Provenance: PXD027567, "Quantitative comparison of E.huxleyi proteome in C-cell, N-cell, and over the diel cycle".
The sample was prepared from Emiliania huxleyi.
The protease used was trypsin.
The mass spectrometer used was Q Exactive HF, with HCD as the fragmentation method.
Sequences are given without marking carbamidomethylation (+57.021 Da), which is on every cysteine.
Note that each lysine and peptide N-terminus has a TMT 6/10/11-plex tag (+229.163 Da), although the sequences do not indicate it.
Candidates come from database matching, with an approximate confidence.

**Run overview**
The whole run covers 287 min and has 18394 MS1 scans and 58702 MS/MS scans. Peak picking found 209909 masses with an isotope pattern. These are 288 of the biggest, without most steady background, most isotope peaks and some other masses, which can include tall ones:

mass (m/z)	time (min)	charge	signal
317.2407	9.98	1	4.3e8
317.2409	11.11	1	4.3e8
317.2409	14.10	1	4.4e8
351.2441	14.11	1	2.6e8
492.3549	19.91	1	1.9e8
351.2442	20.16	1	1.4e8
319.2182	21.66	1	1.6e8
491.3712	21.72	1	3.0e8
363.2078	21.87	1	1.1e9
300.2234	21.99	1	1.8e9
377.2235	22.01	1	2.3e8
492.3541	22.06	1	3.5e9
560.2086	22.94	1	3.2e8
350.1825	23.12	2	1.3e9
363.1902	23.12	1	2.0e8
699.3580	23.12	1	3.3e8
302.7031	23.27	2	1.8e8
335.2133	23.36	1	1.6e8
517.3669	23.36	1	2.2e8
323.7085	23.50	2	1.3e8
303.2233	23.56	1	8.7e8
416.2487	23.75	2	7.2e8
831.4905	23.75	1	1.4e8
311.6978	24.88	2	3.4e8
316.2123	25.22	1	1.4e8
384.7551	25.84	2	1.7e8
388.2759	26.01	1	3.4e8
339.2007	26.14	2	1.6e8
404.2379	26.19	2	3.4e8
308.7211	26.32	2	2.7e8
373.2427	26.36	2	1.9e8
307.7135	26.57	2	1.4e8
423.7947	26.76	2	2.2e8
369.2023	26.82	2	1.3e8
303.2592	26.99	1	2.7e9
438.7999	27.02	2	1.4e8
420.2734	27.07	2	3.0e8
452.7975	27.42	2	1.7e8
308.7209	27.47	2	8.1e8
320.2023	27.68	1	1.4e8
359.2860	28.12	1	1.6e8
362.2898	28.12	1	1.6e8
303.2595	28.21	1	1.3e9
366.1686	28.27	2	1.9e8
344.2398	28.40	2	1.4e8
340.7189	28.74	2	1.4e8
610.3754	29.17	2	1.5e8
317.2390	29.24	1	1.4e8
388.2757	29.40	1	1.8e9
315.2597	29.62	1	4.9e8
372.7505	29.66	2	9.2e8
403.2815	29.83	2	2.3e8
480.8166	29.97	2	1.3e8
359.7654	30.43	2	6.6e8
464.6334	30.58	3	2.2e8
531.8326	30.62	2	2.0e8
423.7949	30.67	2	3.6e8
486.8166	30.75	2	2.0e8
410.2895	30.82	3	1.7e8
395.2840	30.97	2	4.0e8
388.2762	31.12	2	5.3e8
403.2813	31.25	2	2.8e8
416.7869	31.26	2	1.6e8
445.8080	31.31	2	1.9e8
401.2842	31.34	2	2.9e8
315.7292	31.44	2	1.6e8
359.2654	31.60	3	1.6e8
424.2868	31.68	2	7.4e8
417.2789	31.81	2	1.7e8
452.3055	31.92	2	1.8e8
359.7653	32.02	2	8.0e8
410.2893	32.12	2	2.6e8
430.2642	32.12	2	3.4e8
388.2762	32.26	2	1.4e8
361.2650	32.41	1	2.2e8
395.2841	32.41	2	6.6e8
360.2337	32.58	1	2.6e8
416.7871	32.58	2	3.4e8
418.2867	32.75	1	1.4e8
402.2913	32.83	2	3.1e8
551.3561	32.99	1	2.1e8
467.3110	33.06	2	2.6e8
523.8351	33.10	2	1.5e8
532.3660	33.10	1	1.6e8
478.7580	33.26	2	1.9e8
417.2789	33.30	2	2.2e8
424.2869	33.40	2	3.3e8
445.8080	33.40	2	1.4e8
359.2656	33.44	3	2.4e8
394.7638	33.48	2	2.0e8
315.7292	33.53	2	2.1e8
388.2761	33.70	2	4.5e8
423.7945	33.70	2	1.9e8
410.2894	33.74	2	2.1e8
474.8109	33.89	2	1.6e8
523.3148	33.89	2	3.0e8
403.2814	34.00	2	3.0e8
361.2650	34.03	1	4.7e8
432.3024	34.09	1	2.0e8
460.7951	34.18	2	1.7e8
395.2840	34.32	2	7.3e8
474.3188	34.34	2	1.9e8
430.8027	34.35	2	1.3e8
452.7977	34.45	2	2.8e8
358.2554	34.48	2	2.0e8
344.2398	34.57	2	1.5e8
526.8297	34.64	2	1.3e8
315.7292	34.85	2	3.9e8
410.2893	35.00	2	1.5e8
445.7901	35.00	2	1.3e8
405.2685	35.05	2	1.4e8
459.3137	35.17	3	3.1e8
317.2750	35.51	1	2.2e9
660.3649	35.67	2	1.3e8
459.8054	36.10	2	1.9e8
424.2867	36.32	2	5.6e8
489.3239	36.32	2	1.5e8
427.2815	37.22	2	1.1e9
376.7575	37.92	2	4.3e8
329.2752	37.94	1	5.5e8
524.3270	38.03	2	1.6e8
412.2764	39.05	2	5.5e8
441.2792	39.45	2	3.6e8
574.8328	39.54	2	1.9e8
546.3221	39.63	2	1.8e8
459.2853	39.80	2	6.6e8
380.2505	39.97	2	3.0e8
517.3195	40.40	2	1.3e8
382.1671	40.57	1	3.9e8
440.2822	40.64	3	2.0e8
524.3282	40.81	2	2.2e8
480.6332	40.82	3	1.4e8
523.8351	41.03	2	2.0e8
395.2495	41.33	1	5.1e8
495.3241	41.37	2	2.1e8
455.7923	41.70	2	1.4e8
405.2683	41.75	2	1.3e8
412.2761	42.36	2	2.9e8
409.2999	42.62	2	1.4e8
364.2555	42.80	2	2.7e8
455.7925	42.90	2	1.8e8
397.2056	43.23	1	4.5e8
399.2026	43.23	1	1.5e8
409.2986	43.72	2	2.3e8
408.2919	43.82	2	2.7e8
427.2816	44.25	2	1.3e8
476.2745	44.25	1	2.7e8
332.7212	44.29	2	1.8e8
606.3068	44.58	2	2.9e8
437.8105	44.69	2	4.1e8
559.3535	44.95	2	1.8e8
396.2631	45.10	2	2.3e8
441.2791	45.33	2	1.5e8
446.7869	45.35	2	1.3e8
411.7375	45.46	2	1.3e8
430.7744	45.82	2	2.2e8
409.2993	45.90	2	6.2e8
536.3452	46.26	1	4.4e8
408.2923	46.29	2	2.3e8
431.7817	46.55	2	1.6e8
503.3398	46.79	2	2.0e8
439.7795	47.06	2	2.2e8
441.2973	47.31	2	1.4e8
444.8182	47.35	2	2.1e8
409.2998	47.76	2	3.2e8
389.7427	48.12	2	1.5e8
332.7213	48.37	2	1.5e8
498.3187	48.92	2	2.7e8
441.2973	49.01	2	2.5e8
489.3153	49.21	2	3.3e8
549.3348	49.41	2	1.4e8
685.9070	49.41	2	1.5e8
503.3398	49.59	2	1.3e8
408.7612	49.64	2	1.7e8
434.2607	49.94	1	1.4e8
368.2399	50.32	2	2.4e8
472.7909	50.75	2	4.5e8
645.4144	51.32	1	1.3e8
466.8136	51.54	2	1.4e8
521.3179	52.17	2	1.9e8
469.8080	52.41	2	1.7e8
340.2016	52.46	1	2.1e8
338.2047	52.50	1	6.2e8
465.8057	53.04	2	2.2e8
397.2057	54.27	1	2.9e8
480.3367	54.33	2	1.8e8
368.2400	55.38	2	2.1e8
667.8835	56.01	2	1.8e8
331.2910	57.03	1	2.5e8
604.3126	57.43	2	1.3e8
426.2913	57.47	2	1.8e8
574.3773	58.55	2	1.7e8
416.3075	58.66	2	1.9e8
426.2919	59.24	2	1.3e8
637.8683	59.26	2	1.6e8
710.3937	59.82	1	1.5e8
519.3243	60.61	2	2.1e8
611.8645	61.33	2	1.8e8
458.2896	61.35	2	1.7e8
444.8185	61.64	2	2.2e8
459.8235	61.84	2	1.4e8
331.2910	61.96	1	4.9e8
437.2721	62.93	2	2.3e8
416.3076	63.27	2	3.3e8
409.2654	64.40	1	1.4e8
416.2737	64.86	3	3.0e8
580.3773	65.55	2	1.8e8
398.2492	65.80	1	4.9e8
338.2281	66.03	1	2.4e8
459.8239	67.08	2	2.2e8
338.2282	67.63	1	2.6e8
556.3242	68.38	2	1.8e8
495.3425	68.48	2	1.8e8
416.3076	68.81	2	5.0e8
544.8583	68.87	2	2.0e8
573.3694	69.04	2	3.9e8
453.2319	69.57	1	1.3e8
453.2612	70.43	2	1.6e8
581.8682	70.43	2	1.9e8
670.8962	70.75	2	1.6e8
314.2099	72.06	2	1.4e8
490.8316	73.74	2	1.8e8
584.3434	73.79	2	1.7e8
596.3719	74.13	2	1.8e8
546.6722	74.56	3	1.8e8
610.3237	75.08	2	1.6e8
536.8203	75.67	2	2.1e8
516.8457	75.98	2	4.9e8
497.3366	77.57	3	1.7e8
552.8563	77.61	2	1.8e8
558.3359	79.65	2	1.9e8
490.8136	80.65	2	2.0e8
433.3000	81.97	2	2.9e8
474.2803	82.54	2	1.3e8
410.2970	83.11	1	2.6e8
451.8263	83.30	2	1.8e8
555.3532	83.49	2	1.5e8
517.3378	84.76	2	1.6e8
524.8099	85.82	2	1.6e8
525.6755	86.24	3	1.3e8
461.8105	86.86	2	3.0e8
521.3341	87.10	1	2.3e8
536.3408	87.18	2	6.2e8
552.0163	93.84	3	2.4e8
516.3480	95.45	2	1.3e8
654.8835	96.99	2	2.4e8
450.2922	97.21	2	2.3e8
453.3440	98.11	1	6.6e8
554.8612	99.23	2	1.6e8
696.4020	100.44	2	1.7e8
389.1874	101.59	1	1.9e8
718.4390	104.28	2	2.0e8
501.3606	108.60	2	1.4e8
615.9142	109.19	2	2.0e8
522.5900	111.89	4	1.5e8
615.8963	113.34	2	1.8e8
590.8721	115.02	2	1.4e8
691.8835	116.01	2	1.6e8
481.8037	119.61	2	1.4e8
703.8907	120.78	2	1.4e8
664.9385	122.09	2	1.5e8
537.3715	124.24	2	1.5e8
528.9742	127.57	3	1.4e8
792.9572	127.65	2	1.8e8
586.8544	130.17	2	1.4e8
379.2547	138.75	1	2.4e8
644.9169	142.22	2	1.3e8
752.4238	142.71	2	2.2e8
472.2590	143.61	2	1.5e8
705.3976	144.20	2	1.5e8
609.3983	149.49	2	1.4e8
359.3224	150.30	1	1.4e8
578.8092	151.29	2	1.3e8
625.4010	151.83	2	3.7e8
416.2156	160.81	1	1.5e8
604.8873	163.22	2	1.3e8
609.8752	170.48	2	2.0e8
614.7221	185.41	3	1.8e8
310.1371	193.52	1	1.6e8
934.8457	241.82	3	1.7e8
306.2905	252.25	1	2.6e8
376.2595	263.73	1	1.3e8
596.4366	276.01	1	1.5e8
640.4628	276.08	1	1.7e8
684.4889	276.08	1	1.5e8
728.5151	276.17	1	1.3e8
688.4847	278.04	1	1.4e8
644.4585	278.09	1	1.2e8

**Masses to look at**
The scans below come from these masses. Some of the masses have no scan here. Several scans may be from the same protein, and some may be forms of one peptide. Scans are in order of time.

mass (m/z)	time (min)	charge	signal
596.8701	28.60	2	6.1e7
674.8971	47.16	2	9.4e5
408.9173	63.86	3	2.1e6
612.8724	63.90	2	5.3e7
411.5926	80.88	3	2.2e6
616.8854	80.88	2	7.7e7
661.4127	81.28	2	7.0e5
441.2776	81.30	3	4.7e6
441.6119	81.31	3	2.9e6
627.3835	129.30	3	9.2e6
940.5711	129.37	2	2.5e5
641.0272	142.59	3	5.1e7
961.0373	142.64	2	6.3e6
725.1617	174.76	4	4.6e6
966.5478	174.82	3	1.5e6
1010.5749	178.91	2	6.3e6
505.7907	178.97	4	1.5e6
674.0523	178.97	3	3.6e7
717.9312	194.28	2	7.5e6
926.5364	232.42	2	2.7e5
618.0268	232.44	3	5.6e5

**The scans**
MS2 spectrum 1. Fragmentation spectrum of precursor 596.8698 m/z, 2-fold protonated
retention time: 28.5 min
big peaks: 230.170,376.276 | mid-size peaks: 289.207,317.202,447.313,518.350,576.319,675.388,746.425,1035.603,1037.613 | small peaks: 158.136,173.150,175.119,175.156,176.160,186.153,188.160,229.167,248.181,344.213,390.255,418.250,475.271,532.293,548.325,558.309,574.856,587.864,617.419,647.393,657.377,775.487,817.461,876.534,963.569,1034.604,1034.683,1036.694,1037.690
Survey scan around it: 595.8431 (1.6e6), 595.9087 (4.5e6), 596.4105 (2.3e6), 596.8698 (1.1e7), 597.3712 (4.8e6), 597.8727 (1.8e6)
Fragment ions: whole tag at 230.170, a1 at 289.207, b1 at 317.202, y1 at 376.276, a2 at 390.255, b2 at 418.250, y2 at 447.313, b3 at 475.271, y3 at 518.350, a4 at 548.325, b4-H2O at 558.309, b4 at 576.319, precursor-H2O^2 at 587.864, y4 at 617.419, a5 at 647.393, b5-H2O at 657.377, b5 at 675.388, b6 at 746.425, y6 at 775.487, b7 at 817.461, y7 at 876.534
Best candidate: STGTVAAK (prob. 99%)

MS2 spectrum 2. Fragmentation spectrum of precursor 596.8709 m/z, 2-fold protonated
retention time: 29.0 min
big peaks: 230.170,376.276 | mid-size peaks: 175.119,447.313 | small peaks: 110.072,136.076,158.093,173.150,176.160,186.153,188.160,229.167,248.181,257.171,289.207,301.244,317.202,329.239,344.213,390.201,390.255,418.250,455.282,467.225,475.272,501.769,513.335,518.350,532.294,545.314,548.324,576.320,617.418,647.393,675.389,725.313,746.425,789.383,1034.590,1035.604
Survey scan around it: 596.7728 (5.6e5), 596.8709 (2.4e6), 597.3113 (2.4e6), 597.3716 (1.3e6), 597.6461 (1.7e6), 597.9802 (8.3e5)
Same precursor as scan 1. Recurring here: that scan's b3, b4, b5, b6, y1, y2, y3 and y4.
Fragment ions: whole tag at 230.170, a1 at 289.207, b1 at 317.202, y1 at 376.276, a2 at 390.255, b2 at 418.250, y2 at 447.313, b3 at 475.272, y3 at 518.350, a4 at 548.324, b4 at 576.320, y4 at 617.418, a5 at 647.393, b5 at 675.389, b6 at 746.425
Best candidate: STGTVAAK (prob. 99%)

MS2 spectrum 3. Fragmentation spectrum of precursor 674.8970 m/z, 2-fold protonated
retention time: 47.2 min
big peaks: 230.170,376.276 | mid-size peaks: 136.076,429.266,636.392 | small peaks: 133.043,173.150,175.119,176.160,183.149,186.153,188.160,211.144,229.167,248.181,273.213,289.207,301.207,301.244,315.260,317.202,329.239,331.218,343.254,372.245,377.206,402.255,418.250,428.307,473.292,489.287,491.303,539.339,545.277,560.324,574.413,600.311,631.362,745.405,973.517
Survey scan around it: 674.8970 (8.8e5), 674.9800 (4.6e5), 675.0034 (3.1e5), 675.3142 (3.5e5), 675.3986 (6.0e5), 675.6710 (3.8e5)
Fragment ions: whole tag at 230.170, a1 at 289.207, b1 at 317.202, y1 at 376.276, b2 at 418.250, y2-H2O at 473.292, b3 at 489.287, y2 at 491.303, b4 at 560.324, b5 at 631.362, b6 at 745.405, b8 at 973.517
Best candidate: STAAANLDK (prob. 99%)

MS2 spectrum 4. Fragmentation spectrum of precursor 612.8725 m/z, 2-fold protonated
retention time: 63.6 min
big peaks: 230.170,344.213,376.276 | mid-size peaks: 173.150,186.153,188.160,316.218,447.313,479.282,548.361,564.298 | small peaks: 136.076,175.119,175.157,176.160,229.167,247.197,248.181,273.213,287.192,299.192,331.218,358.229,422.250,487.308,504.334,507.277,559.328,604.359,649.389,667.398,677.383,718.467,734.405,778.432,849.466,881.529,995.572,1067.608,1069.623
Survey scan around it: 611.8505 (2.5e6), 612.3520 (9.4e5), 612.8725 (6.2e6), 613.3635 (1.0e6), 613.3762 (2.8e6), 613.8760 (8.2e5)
Fragment ions: immonium Y at 136.076, whole tag at 230.170, a1 at 316.218, b1 at 344.213, y1 at 376.276, y2 at 447.313, a2 at 479.282, b2 at 507.277, y3 at 548.361, b3 at 564.298, precursor-NH3^2 at 604.359, a4 at 649.389, b4 at 677.383, y5 at 718.467, b5 at 778.432, b6 at 849.466, y6 at 881.529
Best candidate: NYGITAK (prob. 99%)

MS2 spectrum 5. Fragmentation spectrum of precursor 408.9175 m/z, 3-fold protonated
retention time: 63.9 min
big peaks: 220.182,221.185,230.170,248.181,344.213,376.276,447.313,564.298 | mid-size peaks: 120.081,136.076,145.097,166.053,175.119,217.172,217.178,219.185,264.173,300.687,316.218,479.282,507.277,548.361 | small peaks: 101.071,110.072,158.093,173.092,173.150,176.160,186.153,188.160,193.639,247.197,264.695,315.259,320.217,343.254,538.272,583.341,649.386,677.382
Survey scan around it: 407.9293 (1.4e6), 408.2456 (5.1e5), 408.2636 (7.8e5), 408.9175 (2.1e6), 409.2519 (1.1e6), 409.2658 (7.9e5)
The same neutral mass as scan 4, in a different charge state and at about the same time. Shared peaks include that scan's b1, b2, b3, b4, y1, y2 and y3.
Fragment ions: immonium Y at 136.076, int. TA-CO at 145.097, int. TA at 173.092, whole tag at 230.170, a1 at 316.218, b1 at 344.213, y1 at 376.276, y2 at 447.313, a2 at 479.282, b2 at 507.277, y3 at 548.361, b3 at 564.298, a4 at 649.386, b4 at 677.382
Best candidate: NYGITAK (prob. 99%)

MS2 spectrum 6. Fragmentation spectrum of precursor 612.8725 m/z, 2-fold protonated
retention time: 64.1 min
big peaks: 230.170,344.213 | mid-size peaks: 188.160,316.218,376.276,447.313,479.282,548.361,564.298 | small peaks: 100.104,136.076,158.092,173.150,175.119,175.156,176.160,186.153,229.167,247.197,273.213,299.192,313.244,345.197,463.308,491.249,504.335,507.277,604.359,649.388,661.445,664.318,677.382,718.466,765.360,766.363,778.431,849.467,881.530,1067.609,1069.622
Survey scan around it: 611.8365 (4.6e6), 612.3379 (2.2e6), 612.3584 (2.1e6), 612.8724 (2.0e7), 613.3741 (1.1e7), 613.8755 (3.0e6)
Same precursor as scan 4. Recurring here: scan 4's b4, b5, b6, y1, y2, y3, y5 and y6.
Fragment ions: immonium Y at 136.076, whole tag at 230.170, a1 at 316.218, b1 at 344.213, y1 at 376.276, y2 at 447.313, a2 at 479.282, b2 at 507.277, y3 at 548.361, b3 at 564.298, precursor-NH3^2 at 604.359, a4 at 649.388, y4 at 661.445, b4 at 677.382, y5 at 718.466, b5 at 778.431, b6 at 849.467, y6 at 881.530
Best candidate: NYGITAK (prob. 99%)

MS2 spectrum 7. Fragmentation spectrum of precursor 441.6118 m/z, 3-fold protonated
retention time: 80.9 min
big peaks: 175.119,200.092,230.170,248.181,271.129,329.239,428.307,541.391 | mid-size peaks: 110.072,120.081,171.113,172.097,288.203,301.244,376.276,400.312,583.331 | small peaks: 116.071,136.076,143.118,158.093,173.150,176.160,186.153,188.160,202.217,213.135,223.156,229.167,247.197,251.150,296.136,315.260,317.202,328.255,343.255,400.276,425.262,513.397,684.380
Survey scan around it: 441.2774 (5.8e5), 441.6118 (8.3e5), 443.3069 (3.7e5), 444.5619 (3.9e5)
Fragment ions: immonium H at 110.072, y1-NH3 at 158.093, y1 at 175.119, y3^2 at 213.135, int. HI-CO at 223.156, whole tag at 230.170, int. HI at 251.150, y2 at 288.203, int. GTH at 296.136, a1 at 301.244, b1 at 329.239, a2 at 400.312, y3 at 425.262, b2 at 428.307, a3 at 513.397, b3 at 541.391, y5 at 583.331, y6 at 684.380
Best candidate: VVLPTGTHIR as its M+1 isotope (prob. 99%)

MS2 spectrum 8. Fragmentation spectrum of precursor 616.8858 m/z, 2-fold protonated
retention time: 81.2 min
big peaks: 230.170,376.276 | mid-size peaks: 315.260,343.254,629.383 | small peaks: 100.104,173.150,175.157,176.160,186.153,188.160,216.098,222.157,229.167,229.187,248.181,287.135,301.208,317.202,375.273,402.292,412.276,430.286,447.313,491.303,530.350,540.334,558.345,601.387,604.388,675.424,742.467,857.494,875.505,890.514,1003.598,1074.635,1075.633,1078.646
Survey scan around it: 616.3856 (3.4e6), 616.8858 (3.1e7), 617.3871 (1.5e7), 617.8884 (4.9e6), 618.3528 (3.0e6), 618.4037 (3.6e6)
Fragment ions: int. SQ at 216.098, whole tag at 230.170, int. SQA at 287.135, a1 at 315.260, b1 at 343.254, y1 at 376.276, a2 at 402.292, b2-H2O at 412.276, b2 at 430.286, y2 at 491.303, a3 at 530.350, b3-H2O at 540.334, b3 at 558.345, a4 at 601.387, y3 at 604.388, b4 at 629.383, y4 at 675.424, b5 at 742.467, b6 at 857.494, y6 at 890.514
Best candidate: ISQAIDK (prob. 90%)

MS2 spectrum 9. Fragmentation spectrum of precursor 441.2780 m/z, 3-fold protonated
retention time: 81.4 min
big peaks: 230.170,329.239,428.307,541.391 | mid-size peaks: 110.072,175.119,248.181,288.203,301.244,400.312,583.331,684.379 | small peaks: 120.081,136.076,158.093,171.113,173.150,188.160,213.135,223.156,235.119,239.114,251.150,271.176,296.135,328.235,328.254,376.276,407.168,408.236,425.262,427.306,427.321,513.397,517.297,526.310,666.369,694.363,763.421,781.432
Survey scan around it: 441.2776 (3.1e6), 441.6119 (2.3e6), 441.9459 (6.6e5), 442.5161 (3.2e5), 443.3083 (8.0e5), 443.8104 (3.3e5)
Fragment ions: immonium H at 110.072, y1-NH3 at 158.093, y1 at 175.119, y3^2 at 213.135, int. HI-CO at 223.156, whole tag at 230.170, int. TH at 239.114, int. HI at 251.150, y2-NH3 at 271.176, y2 at 288.203, int. GTH at 296.135, a1 at 301.244, b1 at 329.239, a2 at 400.312, y3-NH3 at 408.236, y3 at 425.262, b2 at 428.307, a3 at 513.397, y4 at 526.310, b3 at 541.391, y5 at 583.331, y6-H2O at 666.369, y6 at 684.379, y7-H2O at 763.421, y7 at 781.432
Best candidate: VVLPTGTHIR (prob. 99%)

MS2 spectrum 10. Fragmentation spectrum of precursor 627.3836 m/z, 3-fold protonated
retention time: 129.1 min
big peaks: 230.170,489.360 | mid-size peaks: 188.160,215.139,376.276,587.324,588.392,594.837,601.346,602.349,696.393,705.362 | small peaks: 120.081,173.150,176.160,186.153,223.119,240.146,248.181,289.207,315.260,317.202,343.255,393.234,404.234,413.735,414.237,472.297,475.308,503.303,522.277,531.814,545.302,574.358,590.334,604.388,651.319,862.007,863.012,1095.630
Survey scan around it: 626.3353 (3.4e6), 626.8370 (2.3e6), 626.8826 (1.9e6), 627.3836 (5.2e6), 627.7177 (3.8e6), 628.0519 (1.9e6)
Fragment ions: whole tag at 230.170, a1 at 289.207, b1 at 317.202, y1 at 376.276, b2 at 404.234, a3 at 475.308, y2 at 489.360, b3 at 503.303, b6^2 at 531.814, y6^2 at 588.392, b4 at 590.334, y3 at 604.388, b9^2 at 696.393, b5 at 705.362
Best candidate: SSVSDKLTDLK (prob. 99%)

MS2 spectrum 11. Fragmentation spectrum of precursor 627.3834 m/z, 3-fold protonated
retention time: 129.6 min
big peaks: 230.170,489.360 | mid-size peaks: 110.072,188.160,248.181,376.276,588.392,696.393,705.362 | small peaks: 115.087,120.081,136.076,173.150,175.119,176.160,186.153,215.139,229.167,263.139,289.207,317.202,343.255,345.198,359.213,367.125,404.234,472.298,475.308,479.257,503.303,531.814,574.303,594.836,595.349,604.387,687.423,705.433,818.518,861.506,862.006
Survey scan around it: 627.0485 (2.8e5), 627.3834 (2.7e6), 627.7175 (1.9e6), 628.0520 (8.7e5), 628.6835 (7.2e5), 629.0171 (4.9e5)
The same precursor as scan 10. Shared peaks include scan 10's b3, b5, b6^2, b9^2, y1, y2, y3 and y6^2.
Fragment ions: whole tag at 230.170, a1 at 289.207, b1 at 317.202, y1 at 376.276, b2 at 404.234, a3 at 475.308, y2 at 489.360, b3 at 503.303, b6^2 at 531.814, y6^2 at 588.392, y3 at 604.387, y4-H2O at 687.423, b9^2 at 696.393, b5 at 705.362, y4 at 705.433, y5 at 818.518
Best candidate: SSVSDKLTDLK (prob. 99%)

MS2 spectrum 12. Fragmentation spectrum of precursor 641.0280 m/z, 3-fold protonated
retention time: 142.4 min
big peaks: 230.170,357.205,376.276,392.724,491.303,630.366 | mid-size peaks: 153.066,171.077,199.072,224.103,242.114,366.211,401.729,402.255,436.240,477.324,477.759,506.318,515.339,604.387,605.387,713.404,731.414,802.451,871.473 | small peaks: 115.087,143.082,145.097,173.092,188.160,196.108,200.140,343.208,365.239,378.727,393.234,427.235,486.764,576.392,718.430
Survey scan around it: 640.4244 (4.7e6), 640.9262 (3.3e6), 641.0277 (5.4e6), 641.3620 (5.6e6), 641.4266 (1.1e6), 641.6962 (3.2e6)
Fragment ions: int. AA-CO at 115.087, int. AA at 143.082, int. TA-CO at 145.097, int. TA at 173.092, whole tag at 230.170, y1 at 376.276, b2 at 402.255, y2 at 491.303, b3 at 515.339, y3 at 604.387, b4 at 630.366, b5-H2O at 713.404, y4 at 718.430, b5 at 731.414, b6 at 802.451, b7-H2O at 871.473
Best candidate: TALDTASTAAANLDK (prob. 99%)

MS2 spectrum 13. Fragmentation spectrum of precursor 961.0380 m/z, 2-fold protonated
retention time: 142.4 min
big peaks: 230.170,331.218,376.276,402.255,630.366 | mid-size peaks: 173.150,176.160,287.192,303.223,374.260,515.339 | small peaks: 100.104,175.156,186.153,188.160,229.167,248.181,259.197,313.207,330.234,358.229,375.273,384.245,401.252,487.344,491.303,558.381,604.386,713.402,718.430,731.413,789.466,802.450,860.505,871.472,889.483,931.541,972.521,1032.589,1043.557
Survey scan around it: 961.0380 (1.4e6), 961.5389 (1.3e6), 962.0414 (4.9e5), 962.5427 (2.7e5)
The same neutral mass as scan 12, in a different charge state and at about the same time. Shared peaks include scan 12's b3, b4, b5, b6, y1, y2, y3 and y4.
Fragment ions: whole tag at 230.170, a1 at 303.223, b1 at 331.218, a2 at 374.260, y1 at 376.276, b2-H2O at 384.245, b2 at 402.255, a3 at 487.344, y2 at 491.303, b3 at 515.339, y3 at 604.386, b4 at 630.366, b5-H2O at 713.402, y4 at 718.430, b5 at 731.413, y5 at 789.466, b6 at 802.450, y6 at 860.505, b7-H2O at 871.472, b7 at 889.483, y7 at 931.541, b8-H2O at 972.521, y8 at 1032.589, b9-H2O at 1043.557
Best candidate: TALDTASTAAANLDK (prob. 99%)

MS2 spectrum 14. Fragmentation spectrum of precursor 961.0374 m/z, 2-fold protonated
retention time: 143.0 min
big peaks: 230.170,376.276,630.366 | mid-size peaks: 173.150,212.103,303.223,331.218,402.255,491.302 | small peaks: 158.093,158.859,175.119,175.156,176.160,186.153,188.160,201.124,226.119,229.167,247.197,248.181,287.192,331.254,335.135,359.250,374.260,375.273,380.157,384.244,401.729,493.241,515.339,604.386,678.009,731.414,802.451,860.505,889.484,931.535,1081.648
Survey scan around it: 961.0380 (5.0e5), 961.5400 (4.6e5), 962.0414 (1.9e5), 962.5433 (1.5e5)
Same precursor as scan 13. Shared peaks include scan 13's b5, b6, b7, y1, y2, y3, y6 and y7.
Fragment ions: whole tag at 230.170, a1 at 303.223, b1 at 331.218, y1-NH3 at 359.250, a2 at 374.260, y1 at 376.276, b2-H2O at 384.244, b2 at 402.255, y2 at 491.302, b3 at 515.339, y3 at 604.386, b4 at 630.366, b5 at 731.414, b6 at 802.451, y6 at 860.505, b7 at 889.484, y7 at 931.535
Best candidate: TALDTASTAAANLDK (prob. 99%)

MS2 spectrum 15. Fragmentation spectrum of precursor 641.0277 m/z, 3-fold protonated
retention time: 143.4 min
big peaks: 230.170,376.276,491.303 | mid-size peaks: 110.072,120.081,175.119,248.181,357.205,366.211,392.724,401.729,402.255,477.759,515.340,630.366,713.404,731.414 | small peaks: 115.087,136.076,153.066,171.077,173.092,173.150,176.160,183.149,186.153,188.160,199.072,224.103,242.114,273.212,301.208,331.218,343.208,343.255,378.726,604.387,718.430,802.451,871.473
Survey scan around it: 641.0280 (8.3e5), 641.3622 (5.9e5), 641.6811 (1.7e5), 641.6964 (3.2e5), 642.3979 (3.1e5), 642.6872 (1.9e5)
Same neutral mass as scan 13, at another charge. Shared peaks include that scan's b3, b4, b5, b6, y1, y2, y3 and y4.
Fragment ions: int. TA at 173.092, whole tag at 230.170, b1 at 331.218, y1 at 376.276, b2 at 402.255, y2 at 491.303, b3 at 515.340, y3 at 604.387, b4 at 630.366, b5-H2O at 713.404, y4 at 718.430, b5 at 731.414, b6 at 802.451, b7-H2O at 871.473
Best candidate: TALDTASTAAANLDK (prob. 99%)

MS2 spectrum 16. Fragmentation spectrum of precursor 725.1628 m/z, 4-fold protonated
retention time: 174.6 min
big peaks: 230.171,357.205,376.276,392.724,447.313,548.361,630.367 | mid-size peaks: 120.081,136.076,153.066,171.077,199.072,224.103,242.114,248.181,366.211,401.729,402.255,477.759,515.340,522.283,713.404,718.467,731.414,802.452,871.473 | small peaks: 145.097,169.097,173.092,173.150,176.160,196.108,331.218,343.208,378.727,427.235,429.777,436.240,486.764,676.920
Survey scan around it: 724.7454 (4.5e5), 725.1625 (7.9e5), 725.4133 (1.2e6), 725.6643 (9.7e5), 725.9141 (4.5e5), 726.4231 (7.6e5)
Relative to scan 12, the neutral mass is about 976.56 Da heavier. Shared peaks include scan 12's b2, b3, b4, b5, b6 and y1.
Fragment ions: immonium Y at 136.076, int. TA-CO at 145.097, int. TA at 173.092, whole tag at 230.171, b1 at 331.218, y1 at 376.276, b2 at 402.255, y2 at 447.313, b3 at 515.340, y3 at 548.361, b4 at 630.367, y8^2 at 676.920, b5-H2O at 713.404, y5 at 718.467, b5 at 731.414, b6 at 802.452, b7-H2O at 871.473
Best candidate: TALDTASTAAANLDKNYGITAK (prob. 99%)

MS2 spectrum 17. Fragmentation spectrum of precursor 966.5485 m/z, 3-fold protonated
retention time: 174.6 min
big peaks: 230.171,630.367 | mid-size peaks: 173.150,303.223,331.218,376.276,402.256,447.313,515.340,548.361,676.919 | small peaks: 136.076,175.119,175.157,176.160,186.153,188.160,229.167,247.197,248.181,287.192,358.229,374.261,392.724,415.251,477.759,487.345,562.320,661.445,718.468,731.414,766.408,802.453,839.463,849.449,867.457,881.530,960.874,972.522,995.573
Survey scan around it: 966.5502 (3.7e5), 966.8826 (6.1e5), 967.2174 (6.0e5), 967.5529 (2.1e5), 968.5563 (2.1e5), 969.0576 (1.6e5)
The same neutral mass as scan 16, in a different charge state and at about the same time. Recurring here: scan 16's b4, b5, b6, y1, y2, y3, y5 and y8^2.
Fragment ions: immonium Y at 136.076, whole tag at 230.171, a1 at 303.223, b1 at 331.218, a2 at 374.261, y1 at 376.276, b2 at 402.256, y2 at 447.313, a3 at 487.345, b3 at 515.340, y3 at 548.361, b4 at 630.367, y4 at 661.445, y8^2 at 676.919, y5 at 718.468, b5 at 731.414, b6 at 802.453, y6 at 881.530, precursor-NH3^3 at 960.874, b8-H2O at 972.522, y7 at 995.573
Best candidate: TALDTASTAAANLDKNYGITAK (prob. 99%)

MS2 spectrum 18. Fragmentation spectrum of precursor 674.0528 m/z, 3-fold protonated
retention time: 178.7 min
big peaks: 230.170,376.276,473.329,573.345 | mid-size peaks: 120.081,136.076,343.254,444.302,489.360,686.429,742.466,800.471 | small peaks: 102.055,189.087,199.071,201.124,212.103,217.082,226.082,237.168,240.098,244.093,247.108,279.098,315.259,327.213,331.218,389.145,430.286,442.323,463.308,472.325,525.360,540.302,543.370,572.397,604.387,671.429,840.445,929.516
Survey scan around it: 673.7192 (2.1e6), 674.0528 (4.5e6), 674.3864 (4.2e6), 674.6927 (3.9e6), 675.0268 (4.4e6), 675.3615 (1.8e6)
Fragment ions: immonium E at 102.055, immonium Y at 136.076, int. NE-H2O at 226.082, whole tag at 230.170, y2^2 at 237.168, int. NE at 244.093, int. YD at 279.098, b1 at 331.218, y1 at 376.276, b2 at 444.302, y2 at 473.329, y3 at 572.397, b3 at 573.345, b4 at 686.429, b5 at 800.471, b6 at 929.516
Best candidate: TLELNEQYDLVPK (prob. 99%)

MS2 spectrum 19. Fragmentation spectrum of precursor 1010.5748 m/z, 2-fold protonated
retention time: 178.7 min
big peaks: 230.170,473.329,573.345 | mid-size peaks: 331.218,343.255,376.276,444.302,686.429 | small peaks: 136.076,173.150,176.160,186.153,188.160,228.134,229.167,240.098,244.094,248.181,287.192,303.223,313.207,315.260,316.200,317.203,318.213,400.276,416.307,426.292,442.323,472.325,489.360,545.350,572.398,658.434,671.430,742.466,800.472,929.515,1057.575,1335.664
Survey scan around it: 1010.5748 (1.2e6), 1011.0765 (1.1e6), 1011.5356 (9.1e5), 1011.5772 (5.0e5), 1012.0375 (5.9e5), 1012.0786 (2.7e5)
Same neutral mass as scan 18, at another charge and at about the same time. Shared peaks include scan 18's b2, b3, b4, b5, b6, y1, y2 and y3.
Fragment ions: immonium Y at 136.076, int. LN at 228.134, whole tag at 230.170, int. NE at 244.094, a1 at 303.223, b1 at 331.218, y1 at 376.276, a2 at 416.307, b2-H2O at 426.292, b2 at 444.302, y2 at 473.329, a3 at 545.350, y3 at 572.398, b3 at 573.345, a4 at 658.434, b4 at 686.429, b5 at 800.472, b6 at 929.515, b7 at 1057.575, b9 at 1335.664
Best candidate: TLELNEQYDLVPK (prob. 99%)

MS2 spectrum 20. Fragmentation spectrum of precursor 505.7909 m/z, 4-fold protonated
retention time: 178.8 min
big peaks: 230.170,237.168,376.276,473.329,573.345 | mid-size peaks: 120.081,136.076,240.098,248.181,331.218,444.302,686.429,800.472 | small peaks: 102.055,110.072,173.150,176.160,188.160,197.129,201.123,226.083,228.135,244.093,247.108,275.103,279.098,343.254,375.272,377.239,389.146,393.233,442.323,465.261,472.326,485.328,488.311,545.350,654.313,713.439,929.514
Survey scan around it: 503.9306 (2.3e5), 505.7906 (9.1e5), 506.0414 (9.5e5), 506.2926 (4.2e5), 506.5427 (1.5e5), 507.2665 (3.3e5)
The same neutral mass as scan 19, at another charge and at about the same time. Recurring here: that scan's b1, b2, b3, b4, b5, b6, y1 and y2.
Fragment ions: immonium E at 102.055, immonium Y at 136.076, int. VP at 197.129, int. NE-H2O at 226.083, int. LN at 228.135, whole tag at 230.170, y2^2 at 237.168, int. NE at 244.093, int. YD at 279.098, b1 at 331.218, y1 at 376.276, b2 at 444.302, y2 at 473.329, a3 at 545.350, b3 at 573.345, b4 at 686.429, b5 at 800.472, b6 at 929.514
Best candidate: TLELNEQYDLVPK (prob. 99%)

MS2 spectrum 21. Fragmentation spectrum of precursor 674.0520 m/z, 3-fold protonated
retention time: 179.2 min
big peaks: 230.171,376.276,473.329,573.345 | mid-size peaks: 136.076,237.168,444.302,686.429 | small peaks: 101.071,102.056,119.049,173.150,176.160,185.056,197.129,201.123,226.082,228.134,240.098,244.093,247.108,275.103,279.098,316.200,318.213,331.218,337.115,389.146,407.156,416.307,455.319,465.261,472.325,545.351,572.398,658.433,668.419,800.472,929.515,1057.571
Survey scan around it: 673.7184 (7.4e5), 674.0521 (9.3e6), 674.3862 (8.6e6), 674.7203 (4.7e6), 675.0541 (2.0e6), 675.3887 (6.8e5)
Same neutral mass as scan 20, at another charge and at about the same time. The peaks in common include that scan's b2, b3, b4, b5, b6, y1, y2 and y2^2.
Fragment ions: immonium Q at 101.071, immonium E at 102.056, immonium Y at 136.076, int. VP at 197.129, int. NE-H2O at 226.082, int. LN at 228.134, whole tag at 230.171, y2^2 at 237.168, int. NE at 244.093, int. YD at 279.098, b1 at 331.218, y1 at 376.276, int. QYD at 407.156, a2 at 416.307, b2 at 444.302, y2-H2O at 455.319, y2 at 473.329, a3 at 545.351, y3 at 572.398, b3 at 573.345, a4 at 658.433, b4-H2O at 668.419, b4 at 686.429, b5 at 800.472, b6 at 929.515, b7 at 1057.571
Best candidate: TLELNEQYDLVPK (prob. 99%)

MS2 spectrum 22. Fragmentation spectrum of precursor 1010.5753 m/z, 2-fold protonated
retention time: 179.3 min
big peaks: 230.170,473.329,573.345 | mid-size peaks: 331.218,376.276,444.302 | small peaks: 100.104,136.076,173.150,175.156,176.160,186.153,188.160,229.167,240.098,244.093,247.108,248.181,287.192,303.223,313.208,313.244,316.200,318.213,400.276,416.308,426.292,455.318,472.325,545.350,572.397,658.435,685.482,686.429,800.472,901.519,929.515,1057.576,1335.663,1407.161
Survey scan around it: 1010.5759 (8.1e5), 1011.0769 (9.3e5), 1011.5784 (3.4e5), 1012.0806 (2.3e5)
Same neutral mass as scan 18, in a different charge state. The peaks in common include that scan's b2, b3, b4, b5, b6, y1, y2 and y3.
Fragment ions: immonium Y at 136.076, whole tag at 230.170, int. NE at 244.093, a1 at 303.223, b1 at 331.218, y1 at 376.276, a2 at 416.308, b2-H2O at 426.292, b2 at 444.302, y2-H2O at 455.318, y2 at 473.329, a3 at 545.350, y3 at 572.397, b3 at 573.345, a4 at 658.435, y4 at 685.482, b4 at 686.429, b5 at 800.472, a6 at 901.519, b6 at 929.515, b7 at 1057.576, b9 at 1335.663
Best candidate: TLELNEQYDLVPK (prob. 99%)

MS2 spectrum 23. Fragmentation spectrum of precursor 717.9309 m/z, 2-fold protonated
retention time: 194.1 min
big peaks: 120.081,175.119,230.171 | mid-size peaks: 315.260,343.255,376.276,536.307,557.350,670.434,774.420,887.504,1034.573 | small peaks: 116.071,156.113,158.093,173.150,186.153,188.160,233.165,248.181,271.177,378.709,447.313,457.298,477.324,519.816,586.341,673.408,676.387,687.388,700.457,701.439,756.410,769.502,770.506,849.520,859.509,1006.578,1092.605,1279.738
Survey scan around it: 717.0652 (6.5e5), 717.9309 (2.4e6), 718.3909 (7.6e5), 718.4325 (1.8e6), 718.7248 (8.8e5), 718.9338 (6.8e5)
Fragment ions: immonium F at 120.081, y1-NH3 at 158.093, y1 at 175.119, whole tag at 230.171, y2-NH3 at 271.177, a1 at 315.260, b1 at 343.255, b2 at 457.298, b3 at 586.341, b4 at 687.388, b5-H2O at 756.410, b5 at 774.420, y7 at 849.520, a6 at 859.509, b6 at 887.504, a7 at 1006.578, b7 at 1034.573, y9 at 1092.605
Best candidate: LNETSLFILR (prob. 99%)

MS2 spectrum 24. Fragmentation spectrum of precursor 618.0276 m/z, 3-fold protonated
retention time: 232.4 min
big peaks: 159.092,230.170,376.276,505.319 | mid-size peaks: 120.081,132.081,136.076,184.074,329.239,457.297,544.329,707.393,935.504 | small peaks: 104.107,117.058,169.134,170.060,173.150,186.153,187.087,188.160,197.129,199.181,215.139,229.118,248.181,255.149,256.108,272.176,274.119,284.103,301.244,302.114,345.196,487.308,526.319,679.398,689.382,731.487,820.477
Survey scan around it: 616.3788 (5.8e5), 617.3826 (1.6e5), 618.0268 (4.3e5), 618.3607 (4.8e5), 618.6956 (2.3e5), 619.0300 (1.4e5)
Fragment ions: immonium Y at 136.076, immonium W at 159.092, int. ID at 229.118, whole tag at 230.170, int. DW-CO at 274.119, a1 at 301.244, int. DW at 302.114, b1 at 329.239, y1 at 376.276, b2 at 457.297, y2-H2O at 487.308, y2 at 505.319, b3-H2O at 526.319, b3 at 544.329, a4 at 679.398, b4-H2O at 689.382, b4 at 707.393, y4 at 731.487, b5 at 820.477, b6 at 935.504
Best candidate: VQSYIDWLIEK (prob. 99%)

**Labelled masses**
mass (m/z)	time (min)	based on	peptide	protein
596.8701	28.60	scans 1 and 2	STGTVAAK	Uncharacterized protein (R1CKY8)
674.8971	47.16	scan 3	STAAANLDK	Uncharacterized protein (R1CKY8)
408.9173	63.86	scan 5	NYGITAK	Uncharacterized protein (R1CKY8)
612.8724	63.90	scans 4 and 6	NYGITAK	Uncharacterized protein (R1CKY8)
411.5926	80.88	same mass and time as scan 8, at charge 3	ISQAIDK	Uncharacterized protein (R1CKY8)
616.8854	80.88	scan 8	ISQAIDK	Uncharacterized protein (R1CKY8)
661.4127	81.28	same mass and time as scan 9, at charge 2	VVLPTGTHIR	cox2
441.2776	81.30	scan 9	VVLPTGTHIR	cox2
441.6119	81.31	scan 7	VVLPTGTHIR as its M+1 isotope	cox2
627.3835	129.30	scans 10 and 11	SSVSDKLTDLK	Uncharacterized protein (R1CKY8)
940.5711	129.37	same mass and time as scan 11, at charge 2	SSVSDKLTDLK	Uncharacterized protein (R1CKY8)
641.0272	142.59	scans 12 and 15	TALDTASTAAANLDK	Uncharacterized protein (R1CKY8)
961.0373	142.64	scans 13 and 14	TALDTASTAAANLDK	Uncharacterized protein (R1CKY8)
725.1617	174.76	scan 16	TALDTASTAAANLDKNYGITAK	Uncharacterized protein (R1CKY8)
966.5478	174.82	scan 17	TALDTASTAAANLDKNYGITAK	Uncharacterized protein (R1CKY8)
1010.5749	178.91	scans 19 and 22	TLELNEQYDLVPK	Uncharacterized protein (R1CKY8)
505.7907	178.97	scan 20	TLELNEQYDLVPK	Uncharacterized protein (R1CKY8)
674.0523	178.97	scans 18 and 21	TLELNEQYDLVPK	Uncharacterized protein (R1CKY8)
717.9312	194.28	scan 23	LNETSLFILR	cox2
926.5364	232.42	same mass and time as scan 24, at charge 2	VQSYIDWLIEK	cox2
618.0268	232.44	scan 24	VQSYIDWLIEK	cox2

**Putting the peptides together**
- Scans 1, 2, 3, 4, 5, 6, 8, 10, 11, 12, 13, 14, 15, 16, 17, 18, 19, 20, 21 and 22: 8 peptides of Uncharacterized protein (EMIHUDRAFT_458081, R1CKY8). These scans cover residues 94-101, 106-118, 121-142, 149-155 and 166-176 of its 182 residues.
- Scans 7, 9, 23 and 24: 3 peptides of Cytochrome c oxidase subunit 2 (cox2, H9LSQ3). These scans cover residues 169-178, 206-215 and 243-253 of its 254 residues.